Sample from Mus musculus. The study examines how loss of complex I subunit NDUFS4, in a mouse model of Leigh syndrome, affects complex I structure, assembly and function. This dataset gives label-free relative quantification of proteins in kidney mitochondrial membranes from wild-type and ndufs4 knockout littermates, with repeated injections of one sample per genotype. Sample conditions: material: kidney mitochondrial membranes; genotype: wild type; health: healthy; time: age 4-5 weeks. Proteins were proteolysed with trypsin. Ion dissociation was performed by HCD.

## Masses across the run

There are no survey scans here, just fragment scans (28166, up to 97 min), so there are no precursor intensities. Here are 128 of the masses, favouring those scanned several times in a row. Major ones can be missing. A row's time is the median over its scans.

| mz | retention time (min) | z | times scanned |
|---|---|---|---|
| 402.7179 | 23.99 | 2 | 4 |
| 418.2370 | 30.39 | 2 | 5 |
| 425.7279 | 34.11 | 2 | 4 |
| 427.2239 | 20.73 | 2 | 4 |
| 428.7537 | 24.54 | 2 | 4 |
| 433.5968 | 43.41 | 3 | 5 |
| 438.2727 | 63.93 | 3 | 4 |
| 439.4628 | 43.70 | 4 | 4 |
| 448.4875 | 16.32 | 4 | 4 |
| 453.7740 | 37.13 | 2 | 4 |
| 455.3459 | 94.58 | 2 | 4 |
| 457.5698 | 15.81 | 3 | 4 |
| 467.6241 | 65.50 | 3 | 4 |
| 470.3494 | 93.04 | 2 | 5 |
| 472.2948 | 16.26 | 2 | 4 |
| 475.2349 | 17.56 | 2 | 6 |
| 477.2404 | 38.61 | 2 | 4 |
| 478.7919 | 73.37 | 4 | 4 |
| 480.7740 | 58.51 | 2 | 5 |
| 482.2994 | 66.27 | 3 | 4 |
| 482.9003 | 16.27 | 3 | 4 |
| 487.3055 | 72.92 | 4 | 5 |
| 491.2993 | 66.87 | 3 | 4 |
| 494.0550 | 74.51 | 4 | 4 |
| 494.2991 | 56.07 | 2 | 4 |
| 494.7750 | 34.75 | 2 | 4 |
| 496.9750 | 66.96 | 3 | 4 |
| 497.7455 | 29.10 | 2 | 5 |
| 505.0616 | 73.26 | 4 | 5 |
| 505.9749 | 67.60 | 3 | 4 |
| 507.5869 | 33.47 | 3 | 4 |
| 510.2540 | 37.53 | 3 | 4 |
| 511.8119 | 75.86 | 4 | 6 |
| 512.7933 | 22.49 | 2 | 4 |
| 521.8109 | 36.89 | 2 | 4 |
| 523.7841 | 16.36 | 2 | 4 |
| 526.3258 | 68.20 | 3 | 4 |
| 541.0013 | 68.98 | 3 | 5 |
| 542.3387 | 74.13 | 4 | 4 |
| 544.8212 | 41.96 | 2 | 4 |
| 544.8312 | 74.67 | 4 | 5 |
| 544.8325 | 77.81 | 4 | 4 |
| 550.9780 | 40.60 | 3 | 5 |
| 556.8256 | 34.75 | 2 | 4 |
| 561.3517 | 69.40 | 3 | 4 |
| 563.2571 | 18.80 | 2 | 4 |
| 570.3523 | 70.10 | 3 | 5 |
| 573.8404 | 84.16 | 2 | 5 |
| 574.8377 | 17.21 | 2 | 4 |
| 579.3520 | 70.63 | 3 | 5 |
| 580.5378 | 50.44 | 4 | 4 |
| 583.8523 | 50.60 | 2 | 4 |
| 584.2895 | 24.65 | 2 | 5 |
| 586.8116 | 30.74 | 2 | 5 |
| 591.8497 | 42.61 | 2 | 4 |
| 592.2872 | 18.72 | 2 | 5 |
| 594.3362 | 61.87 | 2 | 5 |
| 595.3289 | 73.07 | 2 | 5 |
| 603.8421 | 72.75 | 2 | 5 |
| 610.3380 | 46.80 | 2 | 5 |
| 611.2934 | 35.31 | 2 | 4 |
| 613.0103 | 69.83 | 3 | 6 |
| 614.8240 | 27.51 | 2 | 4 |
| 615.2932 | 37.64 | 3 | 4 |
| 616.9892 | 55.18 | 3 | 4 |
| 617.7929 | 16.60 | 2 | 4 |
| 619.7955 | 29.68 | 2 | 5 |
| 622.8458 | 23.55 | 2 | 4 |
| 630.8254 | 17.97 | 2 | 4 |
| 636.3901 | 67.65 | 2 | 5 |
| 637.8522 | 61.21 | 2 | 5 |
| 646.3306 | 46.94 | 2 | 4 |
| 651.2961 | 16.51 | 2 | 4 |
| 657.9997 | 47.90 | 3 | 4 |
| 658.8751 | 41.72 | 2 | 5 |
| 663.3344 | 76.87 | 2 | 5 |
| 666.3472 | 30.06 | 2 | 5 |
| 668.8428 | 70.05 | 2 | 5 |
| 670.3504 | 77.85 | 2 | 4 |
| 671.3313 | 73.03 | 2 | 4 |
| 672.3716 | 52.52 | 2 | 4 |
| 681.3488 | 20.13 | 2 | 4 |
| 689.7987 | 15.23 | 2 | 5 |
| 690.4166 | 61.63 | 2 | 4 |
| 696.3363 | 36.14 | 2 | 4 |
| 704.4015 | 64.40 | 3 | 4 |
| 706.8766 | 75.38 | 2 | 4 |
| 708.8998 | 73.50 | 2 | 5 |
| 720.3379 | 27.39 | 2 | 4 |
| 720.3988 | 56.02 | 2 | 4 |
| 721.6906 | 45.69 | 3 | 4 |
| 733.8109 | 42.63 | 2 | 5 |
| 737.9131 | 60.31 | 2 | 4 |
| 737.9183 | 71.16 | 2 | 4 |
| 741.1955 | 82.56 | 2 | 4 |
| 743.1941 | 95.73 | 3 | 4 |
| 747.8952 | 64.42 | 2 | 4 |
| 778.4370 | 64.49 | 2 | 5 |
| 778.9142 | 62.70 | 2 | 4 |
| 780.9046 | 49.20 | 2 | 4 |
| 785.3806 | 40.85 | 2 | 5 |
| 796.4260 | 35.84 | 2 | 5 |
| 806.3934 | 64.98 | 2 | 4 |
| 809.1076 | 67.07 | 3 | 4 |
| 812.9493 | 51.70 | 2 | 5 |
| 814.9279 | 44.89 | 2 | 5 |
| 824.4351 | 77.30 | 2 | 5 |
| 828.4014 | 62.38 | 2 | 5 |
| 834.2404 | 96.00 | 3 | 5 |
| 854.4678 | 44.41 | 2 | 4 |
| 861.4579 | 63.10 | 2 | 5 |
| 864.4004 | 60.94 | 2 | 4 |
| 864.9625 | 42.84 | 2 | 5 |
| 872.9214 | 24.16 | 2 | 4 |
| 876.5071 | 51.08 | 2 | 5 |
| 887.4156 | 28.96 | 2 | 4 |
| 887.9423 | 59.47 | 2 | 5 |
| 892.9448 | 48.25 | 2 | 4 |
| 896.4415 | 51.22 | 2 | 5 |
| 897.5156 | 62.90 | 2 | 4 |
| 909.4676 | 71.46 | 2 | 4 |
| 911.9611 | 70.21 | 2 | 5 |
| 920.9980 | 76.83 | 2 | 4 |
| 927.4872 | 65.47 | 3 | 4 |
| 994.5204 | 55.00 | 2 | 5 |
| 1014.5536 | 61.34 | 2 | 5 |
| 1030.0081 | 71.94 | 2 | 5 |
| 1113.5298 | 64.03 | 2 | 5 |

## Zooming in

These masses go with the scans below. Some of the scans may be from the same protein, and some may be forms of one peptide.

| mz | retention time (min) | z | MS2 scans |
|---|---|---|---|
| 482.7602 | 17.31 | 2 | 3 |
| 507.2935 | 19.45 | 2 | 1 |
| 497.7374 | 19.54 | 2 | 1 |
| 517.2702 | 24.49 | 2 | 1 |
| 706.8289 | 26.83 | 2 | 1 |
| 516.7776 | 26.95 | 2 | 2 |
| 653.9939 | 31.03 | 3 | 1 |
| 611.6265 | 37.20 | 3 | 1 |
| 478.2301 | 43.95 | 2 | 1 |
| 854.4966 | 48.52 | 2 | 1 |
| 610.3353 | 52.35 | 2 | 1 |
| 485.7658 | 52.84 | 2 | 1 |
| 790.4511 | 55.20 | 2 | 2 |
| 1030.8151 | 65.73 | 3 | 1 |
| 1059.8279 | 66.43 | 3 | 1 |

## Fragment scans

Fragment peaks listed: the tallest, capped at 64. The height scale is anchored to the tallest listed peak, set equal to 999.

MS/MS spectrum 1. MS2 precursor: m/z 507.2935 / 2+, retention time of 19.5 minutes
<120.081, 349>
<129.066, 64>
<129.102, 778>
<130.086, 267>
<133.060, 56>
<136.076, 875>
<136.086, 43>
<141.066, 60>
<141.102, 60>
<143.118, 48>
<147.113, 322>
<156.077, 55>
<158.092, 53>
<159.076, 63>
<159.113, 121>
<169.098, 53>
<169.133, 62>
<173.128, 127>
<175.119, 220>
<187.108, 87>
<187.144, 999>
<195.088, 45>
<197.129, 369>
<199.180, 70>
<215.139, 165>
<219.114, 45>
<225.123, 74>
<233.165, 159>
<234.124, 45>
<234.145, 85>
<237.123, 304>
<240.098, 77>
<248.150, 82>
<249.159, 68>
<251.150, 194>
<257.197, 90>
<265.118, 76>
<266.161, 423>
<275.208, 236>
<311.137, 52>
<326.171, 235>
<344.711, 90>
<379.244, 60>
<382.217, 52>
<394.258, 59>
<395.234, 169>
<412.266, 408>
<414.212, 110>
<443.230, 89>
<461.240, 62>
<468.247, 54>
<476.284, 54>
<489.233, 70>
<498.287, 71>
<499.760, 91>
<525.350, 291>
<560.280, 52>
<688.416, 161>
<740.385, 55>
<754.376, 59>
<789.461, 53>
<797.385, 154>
Matches:
- [-17.0265]-QLTYIHKK: 0.99
From: Peroxisomal carnitine O-octanoyltransferase (Crot, Q9DC50)
Peak labels: 147.113 [y1+], 275.208 [y2+], 412.266 [y3+], 525.350 [y4+], 688.416 [y5+], 344.711 [y5++], 789.461 [y6+], 395.234 [y6++], 225.123 [b2+], 326.171 [b3+], 489.233 [b4+], 129.102 [y1-H2O+], 130.086 [y1-NH3+], 257.197 [y2-H2O+], 394.258 [y3-H2O+], 197.129 [a2+], 461.240 [a4+], 498.287 [prec-H2O++], 379.244 [IHK internal], 414.212 [YIH internal], 136.076 [Imm-Y]

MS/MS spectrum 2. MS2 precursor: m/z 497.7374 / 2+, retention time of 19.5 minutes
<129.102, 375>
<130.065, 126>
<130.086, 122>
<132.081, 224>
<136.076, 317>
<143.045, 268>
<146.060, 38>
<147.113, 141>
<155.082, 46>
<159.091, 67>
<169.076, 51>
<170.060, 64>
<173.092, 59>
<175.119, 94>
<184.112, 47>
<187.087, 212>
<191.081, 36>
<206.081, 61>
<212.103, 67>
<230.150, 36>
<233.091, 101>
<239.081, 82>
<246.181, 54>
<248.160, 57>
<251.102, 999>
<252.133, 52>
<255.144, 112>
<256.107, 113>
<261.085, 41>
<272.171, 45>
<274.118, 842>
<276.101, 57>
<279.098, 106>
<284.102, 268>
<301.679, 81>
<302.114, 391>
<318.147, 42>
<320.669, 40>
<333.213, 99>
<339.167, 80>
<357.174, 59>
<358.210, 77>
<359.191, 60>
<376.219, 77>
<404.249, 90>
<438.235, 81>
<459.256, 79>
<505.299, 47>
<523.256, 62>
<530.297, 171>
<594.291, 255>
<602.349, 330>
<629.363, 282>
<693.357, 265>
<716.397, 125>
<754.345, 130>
Matches:
- DWVAM[+15.9949]QTK: 0.99
From: Cytochrome c oxidase subunit 4 isoform 1, mitochondrial (Cox4i1, P19783)
Peak labels: 147.113 [y1+], 248.160 [y2+], 376.219 [y3+], 523.256 [y4+], 594.291 [y5+], 693.357 [y6+], 302.114 [b2+], 129.102 [y1-H2O+], 130.086 [y1-NH3+], 230.150 [y2-H2O+], 358.210 [y3-H2O+], 359.191 [y3-NH3+], 459.256 [y4-CH4SO+], 530.297 [y5-CH4SO+], 629.363 [y6-CH4SO+], 284.102 [b2-H2O+], 274.118 [a2+], 318.147 [VAM[+15.9949] internal], 159.091 [Imm-W]
Likely interfering peptide: DYNPTASVK, 2+, precursor 497.75. Ions: 246.181 [y2+], 279.098 [b2+], 333.213 [y3+], 404.249 [y4+], 505.299 [y5+], 602.349 [y6+], 716.397 [y7+]

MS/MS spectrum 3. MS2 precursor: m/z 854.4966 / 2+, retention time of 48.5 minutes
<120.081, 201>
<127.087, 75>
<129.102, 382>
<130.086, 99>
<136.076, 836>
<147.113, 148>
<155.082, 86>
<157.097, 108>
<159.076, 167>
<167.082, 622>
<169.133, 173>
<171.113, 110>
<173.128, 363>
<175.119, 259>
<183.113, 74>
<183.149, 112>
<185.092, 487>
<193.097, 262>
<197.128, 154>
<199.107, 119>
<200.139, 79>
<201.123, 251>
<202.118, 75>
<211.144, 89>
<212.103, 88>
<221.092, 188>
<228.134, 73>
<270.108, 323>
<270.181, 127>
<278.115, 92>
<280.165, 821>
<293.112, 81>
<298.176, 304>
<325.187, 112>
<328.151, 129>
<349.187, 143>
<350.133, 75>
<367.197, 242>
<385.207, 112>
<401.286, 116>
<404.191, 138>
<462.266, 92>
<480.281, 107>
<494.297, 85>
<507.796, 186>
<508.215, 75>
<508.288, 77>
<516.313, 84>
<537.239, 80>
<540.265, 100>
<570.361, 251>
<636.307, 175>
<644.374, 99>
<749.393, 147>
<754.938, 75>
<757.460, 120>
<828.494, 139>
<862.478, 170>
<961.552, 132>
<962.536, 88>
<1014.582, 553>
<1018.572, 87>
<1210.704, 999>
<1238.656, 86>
Matches:
- SLPSLPVPALEESLKK: 0.85
From: Peroxisomal carnitine O-octanoyltransferase (Crot, Q9DC50)
Peak labels: 147.113 [y1+], 1014.582 [y9+], 507.796 [y9++], 1210.704 [y11+], 201.123 [b2+], 298.176 [b3+], 385.207 [b4+], 129.102 [y1-H2O+], 130.086 [y1-NH3+], 183.113 [b2-H2O+], 280.165 [b3-H2O+], 367.197 [b4-H2O+], 480.281 [b5-H2O+], 173.128 [a2+], 270.181 [a3+], 494.297 [PSLPV internal], 540.265 [PALEE internal]

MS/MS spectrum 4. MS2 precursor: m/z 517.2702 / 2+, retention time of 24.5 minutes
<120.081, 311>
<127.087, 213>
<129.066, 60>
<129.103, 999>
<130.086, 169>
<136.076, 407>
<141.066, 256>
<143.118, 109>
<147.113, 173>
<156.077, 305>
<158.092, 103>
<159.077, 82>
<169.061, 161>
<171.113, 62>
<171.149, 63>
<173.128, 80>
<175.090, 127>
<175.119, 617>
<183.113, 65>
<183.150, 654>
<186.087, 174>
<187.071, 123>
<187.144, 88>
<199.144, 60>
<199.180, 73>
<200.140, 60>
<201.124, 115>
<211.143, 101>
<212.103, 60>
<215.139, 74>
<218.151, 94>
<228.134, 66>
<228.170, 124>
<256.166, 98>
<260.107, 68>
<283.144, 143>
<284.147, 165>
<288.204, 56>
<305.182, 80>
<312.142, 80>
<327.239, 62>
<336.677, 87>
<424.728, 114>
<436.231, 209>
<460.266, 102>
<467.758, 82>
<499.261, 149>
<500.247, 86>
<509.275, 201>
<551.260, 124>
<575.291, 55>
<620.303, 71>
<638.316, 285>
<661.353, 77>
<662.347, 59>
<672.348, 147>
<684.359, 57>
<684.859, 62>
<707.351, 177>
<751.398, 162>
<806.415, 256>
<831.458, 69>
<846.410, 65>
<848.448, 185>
Matches:
- ANPIQ[+0.9840]GFSAK: 0.99
From: Cytochrome c oxidase subunit 4 isoform 1, mitochondrial (Cox4i1, P19783)
Peak labels: 147.113 [y1+], 218.151 [y2+], 305.182 [y3+], 509.275 [y5+], 638.316 [y6+], 751.398 [y7+], 848.448 [y8+], 424.728 [y8++], 186.087 [b2+], 283.144 [b3+], 129.103 [y1-H2O+], 130.086 [y1-NH3+], 200.140 [y2-H2O+], 201.124 [y2-NH3+], 620.303 [y6-H2O+], 169.061 [b2-NH3+], 158.092 [a2+], 120.081 [Imm-F]

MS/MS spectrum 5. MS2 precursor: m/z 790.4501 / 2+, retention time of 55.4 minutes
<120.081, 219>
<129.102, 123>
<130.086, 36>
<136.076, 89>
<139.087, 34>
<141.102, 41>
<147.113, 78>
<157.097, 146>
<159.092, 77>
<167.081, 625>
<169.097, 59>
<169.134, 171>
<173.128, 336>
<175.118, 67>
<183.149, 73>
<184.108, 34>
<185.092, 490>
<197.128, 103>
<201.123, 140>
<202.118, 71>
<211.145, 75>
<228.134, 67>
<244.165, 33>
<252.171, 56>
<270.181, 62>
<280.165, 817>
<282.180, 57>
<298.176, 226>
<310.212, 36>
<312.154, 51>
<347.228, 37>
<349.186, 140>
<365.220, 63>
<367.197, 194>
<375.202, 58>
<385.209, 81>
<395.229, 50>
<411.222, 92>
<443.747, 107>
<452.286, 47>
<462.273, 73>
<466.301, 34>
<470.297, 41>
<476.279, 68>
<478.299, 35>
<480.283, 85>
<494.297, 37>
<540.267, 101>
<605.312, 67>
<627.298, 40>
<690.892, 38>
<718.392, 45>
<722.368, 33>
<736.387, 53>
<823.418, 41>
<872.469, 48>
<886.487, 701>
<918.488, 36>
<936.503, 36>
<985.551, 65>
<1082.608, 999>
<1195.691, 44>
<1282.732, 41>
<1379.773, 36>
Compared with scan 3, this peptide measures about 128.09 Da lighter. The peaks in common include scan 3's b2+, b3+, b4+ and y1+. Moved by the same mass, divided by the ion's charge: that scan's y9+ to 886.487 (y8+ here), y9++ to 443.747 (y8++ here), y11+ to 1082.608 (y10+ here).
Matches:
- SLPSLPVPALEESLK: 0.99
From: Peroxisomal carnitine O-octanoyltransferase (Crot, Q9DC50)
Peak labels: 147.113 [y1+], 347.228 [y3+], 605.312 [y5+], 718.392 [y6+], 886.487 [y8+], 443.747 [y8++], 985.551 [y9+], 1082.608 [y10+], 1195.691 [y11+], 1282.732 [y12+], 1379.773 [y13+], 201.123 [b2+], 298.176 [b3+], 385.209 [b4+], 129.102 [y1-H2O+], 130.086 [y1-NH3+], 280.165 [b3-H2O+], 367.197 [b4-H2O+], 480.283 [b5-H2O+], 173.128 [a2+], 270.181 [a3+], 141.102 [PA-CO internal], 157.097 [PS-CO internal], 167.081 [PS-H2O internal], 169.097 [PA internal], 169.134 [PV-CO internal], 183.149 [LP-CO internal], 185.092 [PS internal], 197.128 [PV internal], 211.145 [LP internal], 282.180 [PAL internal], 310.212 [LPV internal], 365.220 [PVPA internal], 395.229 [PSLP internal], 411.222 [PALE internal], 478.299 [PVPAL internal], 494.297 [PSLPV internal], 540.267 [PALEE internal], 627.298 [PALEES internal]

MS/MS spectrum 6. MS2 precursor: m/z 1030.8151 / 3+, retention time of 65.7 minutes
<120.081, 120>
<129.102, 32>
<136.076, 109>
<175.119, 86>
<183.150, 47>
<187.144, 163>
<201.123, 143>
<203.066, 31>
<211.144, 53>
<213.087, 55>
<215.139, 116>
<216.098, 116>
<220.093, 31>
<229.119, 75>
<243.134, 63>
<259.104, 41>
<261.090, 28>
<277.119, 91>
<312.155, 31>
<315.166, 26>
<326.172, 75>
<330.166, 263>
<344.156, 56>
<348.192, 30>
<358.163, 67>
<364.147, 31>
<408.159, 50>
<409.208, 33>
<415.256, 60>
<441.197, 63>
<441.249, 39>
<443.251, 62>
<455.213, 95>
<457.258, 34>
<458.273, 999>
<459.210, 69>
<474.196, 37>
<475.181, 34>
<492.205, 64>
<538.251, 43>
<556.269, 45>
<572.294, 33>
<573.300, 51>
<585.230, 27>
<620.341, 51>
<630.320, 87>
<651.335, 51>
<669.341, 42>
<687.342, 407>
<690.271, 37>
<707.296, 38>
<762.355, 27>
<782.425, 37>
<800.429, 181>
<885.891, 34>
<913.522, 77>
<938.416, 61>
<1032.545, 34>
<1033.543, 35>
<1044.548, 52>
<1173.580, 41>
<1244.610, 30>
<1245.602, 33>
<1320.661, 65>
Matches:
- IEDSSPHATPEEYSQVFEMLLGGDPSVR: 0.90
From: Peroxisomal carnitine O-octanoyltransferase (Crot, Q9DC50)
Peak labels: 175.119 [y1+], 458.273 [y4+], 573.300 [y5+], 630.320 [y6+], 687.342 [y7+], 800.429 [y8+], 913.522 [y9+], 457.258 [y9++], 1044.548 [y10+], 1173.580 [y11+], 1320.661 [y12+], 243.134 [b2+], 358.163 [b3+], 938.416 [b9+], 885.891 [b16++], 441.249 [y4-NH3+], 556.269 [y5-NH3+], 669.341 [y7-H2O+], 782.425 [y8-H2O+], 215.139 [a2+], 330.166 [a3+], 203.066 [DS internal], 213.087 [DP internal], 216.098 [SQ internal], 261.090 [EM internal], 277.119 [FE internal], 315.166 [SQV internal], 408.159 [FEM internal], 120.081 [Imm-F], 136.076 [Imm-Y]

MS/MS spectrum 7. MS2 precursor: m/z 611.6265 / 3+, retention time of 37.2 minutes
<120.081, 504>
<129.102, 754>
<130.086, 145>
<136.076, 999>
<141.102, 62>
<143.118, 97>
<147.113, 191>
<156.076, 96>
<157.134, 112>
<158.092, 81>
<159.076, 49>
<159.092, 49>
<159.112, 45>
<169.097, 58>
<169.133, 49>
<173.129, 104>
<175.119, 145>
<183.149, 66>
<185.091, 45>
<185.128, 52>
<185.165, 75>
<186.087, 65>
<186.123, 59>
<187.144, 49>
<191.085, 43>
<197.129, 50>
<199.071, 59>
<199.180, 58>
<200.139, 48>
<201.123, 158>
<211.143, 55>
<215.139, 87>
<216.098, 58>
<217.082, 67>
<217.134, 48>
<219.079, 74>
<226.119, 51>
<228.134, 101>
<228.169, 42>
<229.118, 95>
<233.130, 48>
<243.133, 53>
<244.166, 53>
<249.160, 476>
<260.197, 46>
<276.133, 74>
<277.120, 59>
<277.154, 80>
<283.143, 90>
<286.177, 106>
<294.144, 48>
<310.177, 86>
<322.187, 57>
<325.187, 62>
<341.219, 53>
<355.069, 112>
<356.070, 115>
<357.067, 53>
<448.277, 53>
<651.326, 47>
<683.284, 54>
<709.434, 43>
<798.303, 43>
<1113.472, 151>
Matches:
- YLESVKPFAN[+0.9840]EDEYK: 0.75
From: Peroxisomal carnitine O-octanoyltransferase (Crot, Q9DC50), if the peptide is right
Peak labels: 147.113 [y1+], 310.177 [y2+], 683.284 [y5+], 798.303 [y6+], 1113.472 [y9+], 277.154 [b2+], 129.102 [y1-H2O+], 130.086 [y1-NH3+], 249.160 [a2+], 120.081 [Imm-F], 136.076 [Imm-Y]

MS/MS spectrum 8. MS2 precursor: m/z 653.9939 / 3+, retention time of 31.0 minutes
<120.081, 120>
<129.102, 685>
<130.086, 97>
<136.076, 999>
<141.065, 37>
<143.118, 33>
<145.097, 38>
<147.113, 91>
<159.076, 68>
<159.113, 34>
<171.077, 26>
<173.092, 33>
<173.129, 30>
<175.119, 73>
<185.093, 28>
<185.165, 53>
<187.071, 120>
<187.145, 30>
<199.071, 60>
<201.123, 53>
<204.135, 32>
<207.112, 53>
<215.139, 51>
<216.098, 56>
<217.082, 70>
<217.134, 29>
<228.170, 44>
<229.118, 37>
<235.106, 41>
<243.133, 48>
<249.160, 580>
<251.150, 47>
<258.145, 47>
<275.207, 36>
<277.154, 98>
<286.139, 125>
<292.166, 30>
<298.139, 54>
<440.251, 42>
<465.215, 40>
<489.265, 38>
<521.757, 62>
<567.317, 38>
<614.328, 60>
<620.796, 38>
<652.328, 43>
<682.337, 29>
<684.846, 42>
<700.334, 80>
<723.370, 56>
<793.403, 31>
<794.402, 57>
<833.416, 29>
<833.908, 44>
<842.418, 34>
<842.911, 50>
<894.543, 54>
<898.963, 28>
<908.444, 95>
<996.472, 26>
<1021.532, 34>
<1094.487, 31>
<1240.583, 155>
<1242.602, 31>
Matches:
- YLESVKPFANEDEYKK: 0.99
From: Peroxisomal carnitine O-octanoyltransferase (Crot, Q9DC50)
Peak labels: 147.113 [y1+], 275.207 [y2+], 567.317 [y4+], 682.337 [y5+], 996.472 [y8+], 1240.583 [y10+], 620.796 [y10++], 684.846 [y11++], 842.418 [y14++], 898.963 [y15++], 277.154 [b2+], 129.102 [y1-H2O+], 130.086 [y1-NH3+], 833.416 [y14-H2O++], 833.908 [y14-NH3++], 249.160 [a2+], 199.071 [ES-H2O internal], 215.139 [LE-CO internal], 217.082 [ES internal], 228.170 [VK internal], 243.133 [LE internal], 292.166 [YK internal], 120.081 [Imm-F], 136.076 [Imm-Y]

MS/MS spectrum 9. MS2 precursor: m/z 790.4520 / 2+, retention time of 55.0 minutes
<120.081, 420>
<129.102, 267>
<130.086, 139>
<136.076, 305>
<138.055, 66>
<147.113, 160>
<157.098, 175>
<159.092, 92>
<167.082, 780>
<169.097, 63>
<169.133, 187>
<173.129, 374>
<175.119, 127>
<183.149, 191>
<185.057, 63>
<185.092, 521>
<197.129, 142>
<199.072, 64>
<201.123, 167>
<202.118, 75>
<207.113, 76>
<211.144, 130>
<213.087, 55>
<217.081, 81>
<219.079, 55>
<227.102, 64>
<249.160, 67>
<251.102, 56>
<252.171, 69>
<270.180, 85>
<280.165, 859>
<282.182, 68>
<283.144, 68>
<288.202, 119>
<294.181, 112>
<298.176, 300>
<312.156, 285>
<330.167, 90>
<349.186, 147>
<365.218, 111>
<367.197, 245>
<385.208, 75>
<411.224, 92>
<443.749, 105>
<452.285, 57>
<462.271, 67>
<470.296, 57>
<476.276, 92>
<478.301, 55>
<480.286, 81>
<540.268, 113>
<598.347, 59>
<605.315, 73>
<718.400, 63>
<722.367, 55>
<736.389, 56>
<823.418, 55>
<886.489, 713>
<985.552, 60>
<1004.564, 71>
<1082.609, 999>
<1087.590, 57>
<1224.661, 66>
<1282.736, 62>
Same precursor as scan 5 and at about the same time. Recurring here: scan 5's y1+, y5+, y6+, y8+, y8++, y9+, y10+ and y12+.
Matches:
- SLPSLPVPALEESLK: 0.99
From: Peroxisomal carnitine O-octanoyltransferase (Crot, Q9DC50)
Peak labels: 147.113 [y1+], 476.276 [y4+], 605.315 [y5+], 718.400 [y6+], 886.489 [y8+], 443.749 [y8++], 985.552 [y9+], 1082.609 [y10+], 598.347 [y11++], 1282.736 [y12+], 201.123 [b2+], 298.176 [b3+], 385.208 [b4+], 129.102 [y1-H2O+], 130.086 [y1-NH3+], 280.165 [b3-H2O+], 367.197 [b4-H2O+], 480.286 [b5-H2O+], 173.129 [a2+], 270.180 [a3+], 157.098 [PS-CO internal], 167.082 [PS-H2O internal], 169.097 [PA internal], 169.133 [PV-CO internal], 183.149 [LP-CO internal], 185.092 [PS internal], 197.129 [PV internal], 199.072 [ES-H2O internal], 211.144 [LP internal], 217.081 [ES internal], 282.182 [PAL internal], 294.181 [PVP internal], 312.156 [ESL-H2O internal], 330.167 [ESL internal], 365.218 [PVPA internal], 411.224 [PALE internal], 478.301 [PVPAL internal], 540.268 [PALEE internal]

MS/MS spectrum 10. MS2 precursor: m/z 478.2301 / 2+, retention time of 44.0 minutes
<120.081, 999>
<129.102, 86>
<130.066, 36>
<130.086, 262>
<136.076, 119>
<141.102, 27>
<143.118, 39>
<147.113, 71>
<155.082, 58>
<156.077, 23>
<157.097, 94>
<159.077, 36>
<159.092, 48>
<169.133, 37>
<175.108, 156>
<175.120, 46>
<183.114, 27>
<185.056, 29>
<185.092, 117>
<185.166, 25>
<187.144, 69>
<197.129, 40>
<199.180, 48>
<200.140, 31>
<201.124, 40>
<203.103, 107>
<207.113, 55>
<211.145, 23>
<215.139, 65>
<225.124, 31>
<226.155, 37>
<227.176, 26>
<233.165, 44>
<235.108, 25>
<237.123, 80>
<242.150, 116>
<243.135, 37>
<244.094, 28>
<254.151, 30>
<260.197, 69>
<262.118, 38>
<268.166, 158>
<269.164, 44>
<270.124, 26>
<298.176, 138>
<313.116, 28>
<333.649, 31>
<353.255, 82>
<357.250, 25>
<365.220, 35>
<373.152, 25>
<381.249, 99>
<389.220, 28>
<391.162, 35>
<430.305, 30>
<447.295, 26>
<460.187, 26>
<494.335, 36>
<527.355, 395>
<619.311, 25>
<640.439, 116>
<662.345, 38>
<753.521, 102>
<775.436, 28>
Matches: none found

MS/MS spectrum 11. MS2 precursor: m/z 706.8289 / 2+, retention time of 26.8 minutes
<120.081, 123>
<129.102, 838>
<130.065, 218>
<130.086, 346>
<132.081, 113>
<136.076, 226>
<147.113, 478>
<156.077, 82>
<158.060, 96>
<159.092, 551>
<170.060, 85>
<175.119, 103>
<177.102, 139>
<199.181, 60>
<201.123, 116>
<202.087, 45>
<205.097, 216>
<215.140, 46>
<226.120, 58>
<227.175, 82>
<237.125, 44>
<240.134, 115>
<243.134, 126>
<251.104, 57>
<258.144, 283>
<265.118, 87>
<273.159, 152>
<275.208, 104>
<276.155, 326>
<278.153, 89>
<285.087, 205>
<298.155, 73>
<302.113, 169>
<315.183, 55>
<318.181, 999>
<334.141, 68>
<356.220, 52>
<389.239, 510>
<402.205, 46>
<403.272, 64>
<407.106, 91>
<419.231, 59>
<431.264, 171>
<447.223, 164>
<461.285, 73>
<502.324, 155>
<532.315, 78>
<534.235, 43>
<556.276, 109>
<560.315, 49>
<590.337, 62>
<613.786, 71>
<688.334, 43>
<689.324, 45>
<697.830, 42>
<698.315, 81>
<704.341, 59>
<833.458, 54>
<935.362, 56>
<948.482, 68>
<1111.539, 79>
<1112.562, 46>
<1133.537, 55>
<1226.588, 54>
Matches:
- WDYDKN[+0.9840]EWKK: 0.98
From: Cytochrome c oxidase subunit 4 isoform 1, mitochondrial (Cox4i1, P19783)
Peak labels: 147.113 [y1+], 275.208 [y2+], 461.285 [y3+], 590.337 [y4+], 833.458 [y6+], 948.482 [y7+], 1111.539 [y8+], 556.276 [y8++], 1226.588 [y9+], 613.786 [y9++], 302.113 [b2+], 129.102 [y1-H2O+], 130.086 [y1-NH3+], 688.334 [y5-NH3+], 697.830 [prec-H2O++], 698.315 [prec-NH3++], 136.076 [Imm-Y], 159.092 [Imm-W]

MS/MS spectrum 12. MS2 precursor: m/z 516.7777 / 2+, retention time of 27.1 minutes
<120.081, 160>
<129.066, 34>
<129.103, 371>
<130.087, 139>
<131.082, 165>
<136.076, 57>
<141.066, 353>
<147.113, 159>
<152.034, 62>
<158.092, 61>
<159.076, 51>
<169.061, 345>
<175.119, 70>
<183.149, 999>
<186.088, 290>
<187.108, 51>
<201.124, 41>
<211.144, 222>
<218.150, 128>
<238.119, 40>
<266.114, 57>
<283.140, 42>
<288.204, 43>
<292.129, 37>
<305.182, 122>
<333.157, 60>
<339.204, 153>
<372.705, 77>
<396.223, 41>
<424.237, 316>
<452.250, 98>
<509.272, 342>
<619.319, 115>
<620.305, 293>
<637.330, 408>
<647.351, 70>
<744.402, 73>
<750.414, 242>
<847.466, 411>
Against scan 4, this peptide measures about 0.99 Da lighter. The peaks in common include that scan's b2+, b3+, y1+, y2+, y3+ and y5+. Moved by the same mass, divided by the ion's charge: that scan's y6+ to 637.330, y7+ to 750.414, y8+ to 847.466, y8++ to 424.237.
Matches:
- ANPIQGFSAK: 0.99
From: Cytochrome c oxidase subunit 4 isoform 1, mitochondrial (Cox4i1, P19783)
Peak labels: 147.113 [y1+], 218.150 [y2+], 305.182 [y3+], 452.250 [y4+], 509.272 [y5+], 637.330 [y6+], 750.414 [y7+], 847.466 [y8+], 424.237 [y8++], 186.088 [b2+], 283.140 [b3+], 396.223 [b4+], 129.103 [y1-H2O+], 130.087 [y1-NH3+], 201.124 [y2-NH3+], 619.319 [y6-H2O+], 620.305 [y6-NH3+], 169.061 [b2-NH3+], 266.114 [b3-NH3+], 158.092 [a2+], 131.082 [SA-CO internal], 141.066 [SA-H2O internal], 159.076 [SA internal], 183.149 [PI-CO internal], 211.144 [PI internal], 292.129 [GFS internal], 333.157 [QGF internal], 339.204 [PIQ internal], 120.081 [Imm-F]

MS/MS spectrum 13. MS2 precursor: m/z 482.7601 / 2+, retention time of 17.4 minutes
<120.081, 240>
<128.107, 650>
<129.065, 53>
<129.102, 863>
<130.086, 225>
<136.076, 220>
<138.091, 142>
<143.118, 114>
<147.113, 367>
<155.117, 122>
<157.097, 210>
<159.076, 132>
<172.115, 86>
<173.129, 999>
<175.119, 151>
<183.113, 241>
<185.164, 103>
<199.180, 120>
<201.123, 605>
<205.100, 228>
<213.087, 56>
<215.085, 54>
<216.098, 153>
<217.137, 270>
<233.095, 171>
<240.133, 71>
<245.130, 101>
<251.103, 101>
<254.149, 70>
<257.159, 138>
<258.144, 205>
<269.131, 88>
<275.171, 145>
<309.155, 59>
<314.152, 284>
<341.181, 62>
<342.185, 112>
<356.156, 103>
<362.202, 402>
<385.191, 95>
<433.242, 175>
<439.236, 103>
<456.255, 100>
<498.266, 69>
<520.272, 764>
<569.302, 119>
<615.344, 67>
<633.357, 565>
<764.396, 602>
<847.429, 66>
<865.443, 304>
Matches:
- VTMLSASQK: 0.99
From: Cytochrome c oxidase subunit 4 isoform 1, mitochondrial (Cox4i1, P19783)
Peak labels: 147.113 [y1+], 275.171 [y2+], 362.202 [y3+], 433.242 [y4+], 520.272 [y5+], 633.357 [y6+], 764.396 [y7+], 865.443 [y8+], 201.123 [b2+], 129.102 [y1-H2O+], 130.086 [y1-NH3+], 257.159 [y2-H2O+], 258.144 [y2-NH3+], 615.344 [y6-H2O+], 847.429 [y8-H2O+], 183.113 [b2-H2O+], 314.152 [b3-H2O+], 173.129 [a2+], 159.076 [SA internal], 205.100 [TM-CO internal], 215.085 [TM-H2O internal], 216.098 [SQ internal], 217.137 [ML-CO internal], 233.095 [TM internal], 245.130 [ML internal]

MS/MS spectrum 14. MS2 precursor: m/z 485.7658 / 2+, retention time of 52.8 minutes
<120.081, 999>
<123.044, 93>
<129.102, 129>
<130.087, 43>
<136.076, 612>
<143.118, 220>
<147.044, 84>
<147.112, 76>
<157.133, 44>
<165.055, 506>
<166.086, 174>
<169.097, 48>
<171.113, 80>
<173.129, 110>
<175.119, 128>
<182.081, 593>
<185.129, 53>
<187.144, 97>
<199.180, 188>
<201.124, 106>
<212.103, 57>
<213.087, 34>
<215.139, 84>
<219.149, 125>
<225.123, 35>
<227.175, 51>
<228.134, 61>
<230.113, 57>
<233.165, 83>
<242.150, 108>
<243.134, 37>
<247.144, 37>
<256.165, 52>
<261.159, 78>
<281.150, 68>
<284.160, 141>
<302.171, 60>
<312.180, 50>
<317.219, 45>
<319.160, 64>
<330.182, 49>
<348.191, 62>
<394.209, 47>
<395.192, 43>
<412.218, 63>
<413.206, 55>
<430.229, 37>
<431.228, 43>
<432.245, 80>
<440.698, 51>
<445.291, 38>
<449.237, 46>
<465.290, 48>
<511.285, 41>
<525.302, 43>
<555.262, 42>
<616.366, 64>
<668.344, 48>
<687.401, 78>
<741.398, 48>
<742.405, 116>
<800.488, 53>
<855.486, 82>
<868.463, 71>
Matches:
- IQTSLFVY: 0.95
From: Peroxisomal carnitine O-octanoyltransferase (Crot, Q9DC50)
Peak labels: 182.081 [y1+], 281.150 [y2+], 242.150 [b2+], 430.229 [b4+], 225.123 [b2-NH3+], 412.218 [b4-H2O+], 413.206 [b4-NH3+], 525.302 [b5-H2O+], 284.160 [TSL-H2O internal], 302.171 [TSL internal], 330.182 [SLF-H2O internal], 348.191 [SLF internal], 449.237 [TSLF internal], 120.081 [Imm-F], 136.076 [Imm-Y]

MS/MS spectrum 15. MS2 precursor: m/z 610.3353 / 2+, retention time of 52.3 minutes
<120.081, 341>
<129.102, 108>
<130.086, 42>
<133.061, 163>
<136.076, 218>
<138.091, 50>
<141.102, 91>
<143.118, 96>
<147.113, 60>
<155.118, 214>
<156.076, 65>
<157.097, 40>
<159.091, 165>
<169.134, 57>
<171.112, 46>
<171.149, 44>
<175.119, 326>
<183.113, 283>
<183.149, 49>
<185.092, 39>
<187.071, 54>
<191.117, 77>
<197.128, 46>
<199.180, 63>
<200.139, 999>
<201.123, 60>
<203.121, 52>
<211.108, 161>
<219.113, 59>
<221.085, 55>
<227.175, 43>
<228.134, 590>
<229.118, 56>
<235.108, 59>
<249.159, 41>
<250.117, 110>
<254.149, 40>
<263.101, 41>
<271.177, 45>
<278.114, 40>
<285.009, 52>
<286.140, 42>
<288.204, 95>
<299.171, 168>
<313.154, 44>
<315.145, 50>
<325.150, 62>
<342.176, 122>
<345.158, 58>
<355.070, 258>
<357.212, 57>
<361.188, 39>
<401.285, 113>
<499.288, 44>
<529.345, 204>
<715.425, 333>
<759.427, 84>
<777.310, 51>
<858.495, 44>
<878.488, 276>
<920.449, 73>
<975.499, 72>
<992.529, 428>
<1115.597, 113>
Matches:
- NLNYWQLLR: 0.99
From: Peroxisomal carnitine O-octanoyltransferase (Crot, Q9DC50)
Peak labels: 175.119 [y1+], 288.204 [y2+], 401.285 [y3+], 529.345 [y4+], 715.425 [y5+], 878.488 [y6+], 992.529 [y7+], 228.134 [b2+], 342.176 [b3+], 271.177 [y2-NH3+], 975.499 [y7-NH3+], 211.108 [b2-NH3+], 325.150 [b3-NH3+], 200.139 [a2+], 199.180 [LL-CO internal], 227.175 [LL internal], 250.117 [NY-CO internal], 278.114 [NY internal], 315.145 [WQ internal], 136.076 [Imm-Y], 159.091 [Imm-W]

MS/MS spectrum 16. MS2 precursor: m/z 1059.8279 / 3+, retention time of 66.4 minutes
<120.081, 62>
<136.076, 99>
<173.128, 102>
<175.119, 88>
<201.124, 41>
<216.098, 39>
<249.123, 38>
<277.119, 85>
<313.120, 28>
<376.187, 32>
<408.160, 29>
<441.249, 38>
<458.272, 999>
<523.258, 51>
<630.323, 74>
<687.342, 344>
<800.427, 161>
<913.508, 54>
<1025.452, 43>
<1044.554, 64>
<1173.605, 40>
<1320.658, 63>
Relative to scan 6, this peptide measures about 87.04 Da heavier. The peaks in common include that scan's y4+, y6+, y7+, y8+, y9+, y10+, y11+ and y12+. Moved by the same mass: scan 6's b9+ to 1025.452 (b10+ here).
Matches:
- SIEDSSPHATPEEYSQVFEMLLGGDPSVR: 0.90
From: Peroxisomal carnitine O-octanoyltransferase (Crot, Q9DC50)
Peak labels: 175.119 [y1+], 458.272 [y4+], 630.323 [y6+], 687.342 [y7+], 800.427 [y8+], 913.508 [y9+], 1044.554 [y10+], 1173.605 [y11+], 1320.658 [y12+], 201.124 [b2+], 1025.452 [b10+], 441.249 [y4-NH3+], 173.128 [a2+], 216.098 [SQ internal], 249.123 [FE-CO internal], 277.119 [FE internal], 376.187 [VFE internal], 408.160 [FEM internal], 120.081 [Imm-F], 136.076 [Imm-Y]

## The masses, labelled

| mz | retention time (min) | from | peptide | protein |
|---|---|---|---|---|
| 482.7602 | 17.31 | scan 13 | VTMLSASQK | Cox4i1 |
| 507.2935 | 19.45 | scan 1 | [-17.0265]-QLTYIHKK | Crot |
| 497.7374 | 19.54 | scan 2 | DWVAM[+15.9949]QTK | Cox4i1 |
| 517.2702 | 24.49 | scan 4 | ANPIQ[+0.9840]GFSAK | Cox4i1 |
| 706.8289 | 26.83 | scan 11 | WDYDKN[+0.9840]EWKK | Cox4i1 |
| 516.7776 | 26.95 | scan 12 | ANPIQGFSAK | Cox4i1 |
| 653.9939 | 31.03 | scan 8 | YLESVKPFANEDEYKK | Crot |
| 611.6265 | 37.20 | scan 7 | YLESVKPFAN[+0.9840]EDEYK (uncertain) | Crot, if the peptide is right |
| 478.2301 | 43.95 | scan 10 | unlabelled | - |
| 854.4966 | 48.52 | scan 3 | SLPSLPVPALEESLKK | Crot |
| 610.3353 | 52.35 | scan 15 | NLNYWQLLR | Crot |
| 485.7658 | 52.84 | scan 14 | IQTSLFVY | Crot |
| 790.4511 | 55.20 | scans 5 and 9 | SLPSLPVPALEESLK | Crot |
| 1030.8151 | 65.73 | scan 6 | IEDSSPHATPEEYSQVFEMLLGGDPSVR | Crot |
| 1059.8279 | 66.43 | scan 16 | SIEDSSPHATPEEYSQVFEMLLGGDPSVR | Crot |

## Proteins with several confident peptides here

- Scans 1, 3, 5, 6, 8, 9, 14, 15 and 16: 8 peptides of Peroxisomal carnitine O-octanoyltransferase (Crot, Q9DC50). These scans cover residues 19-50, 132-140, 220-227 and 269-305 of its 612 residues. Scan 7 may belong here too.
- Scans 2, 4, 11, 12 and 13: 4 peptides of Cytochrome c oxidase subunit 4 isoform 1, mitochondrial (Cox4i1, P19783). These scans cover residues 52-60, 136-143 and 150-169 of its 169 residues.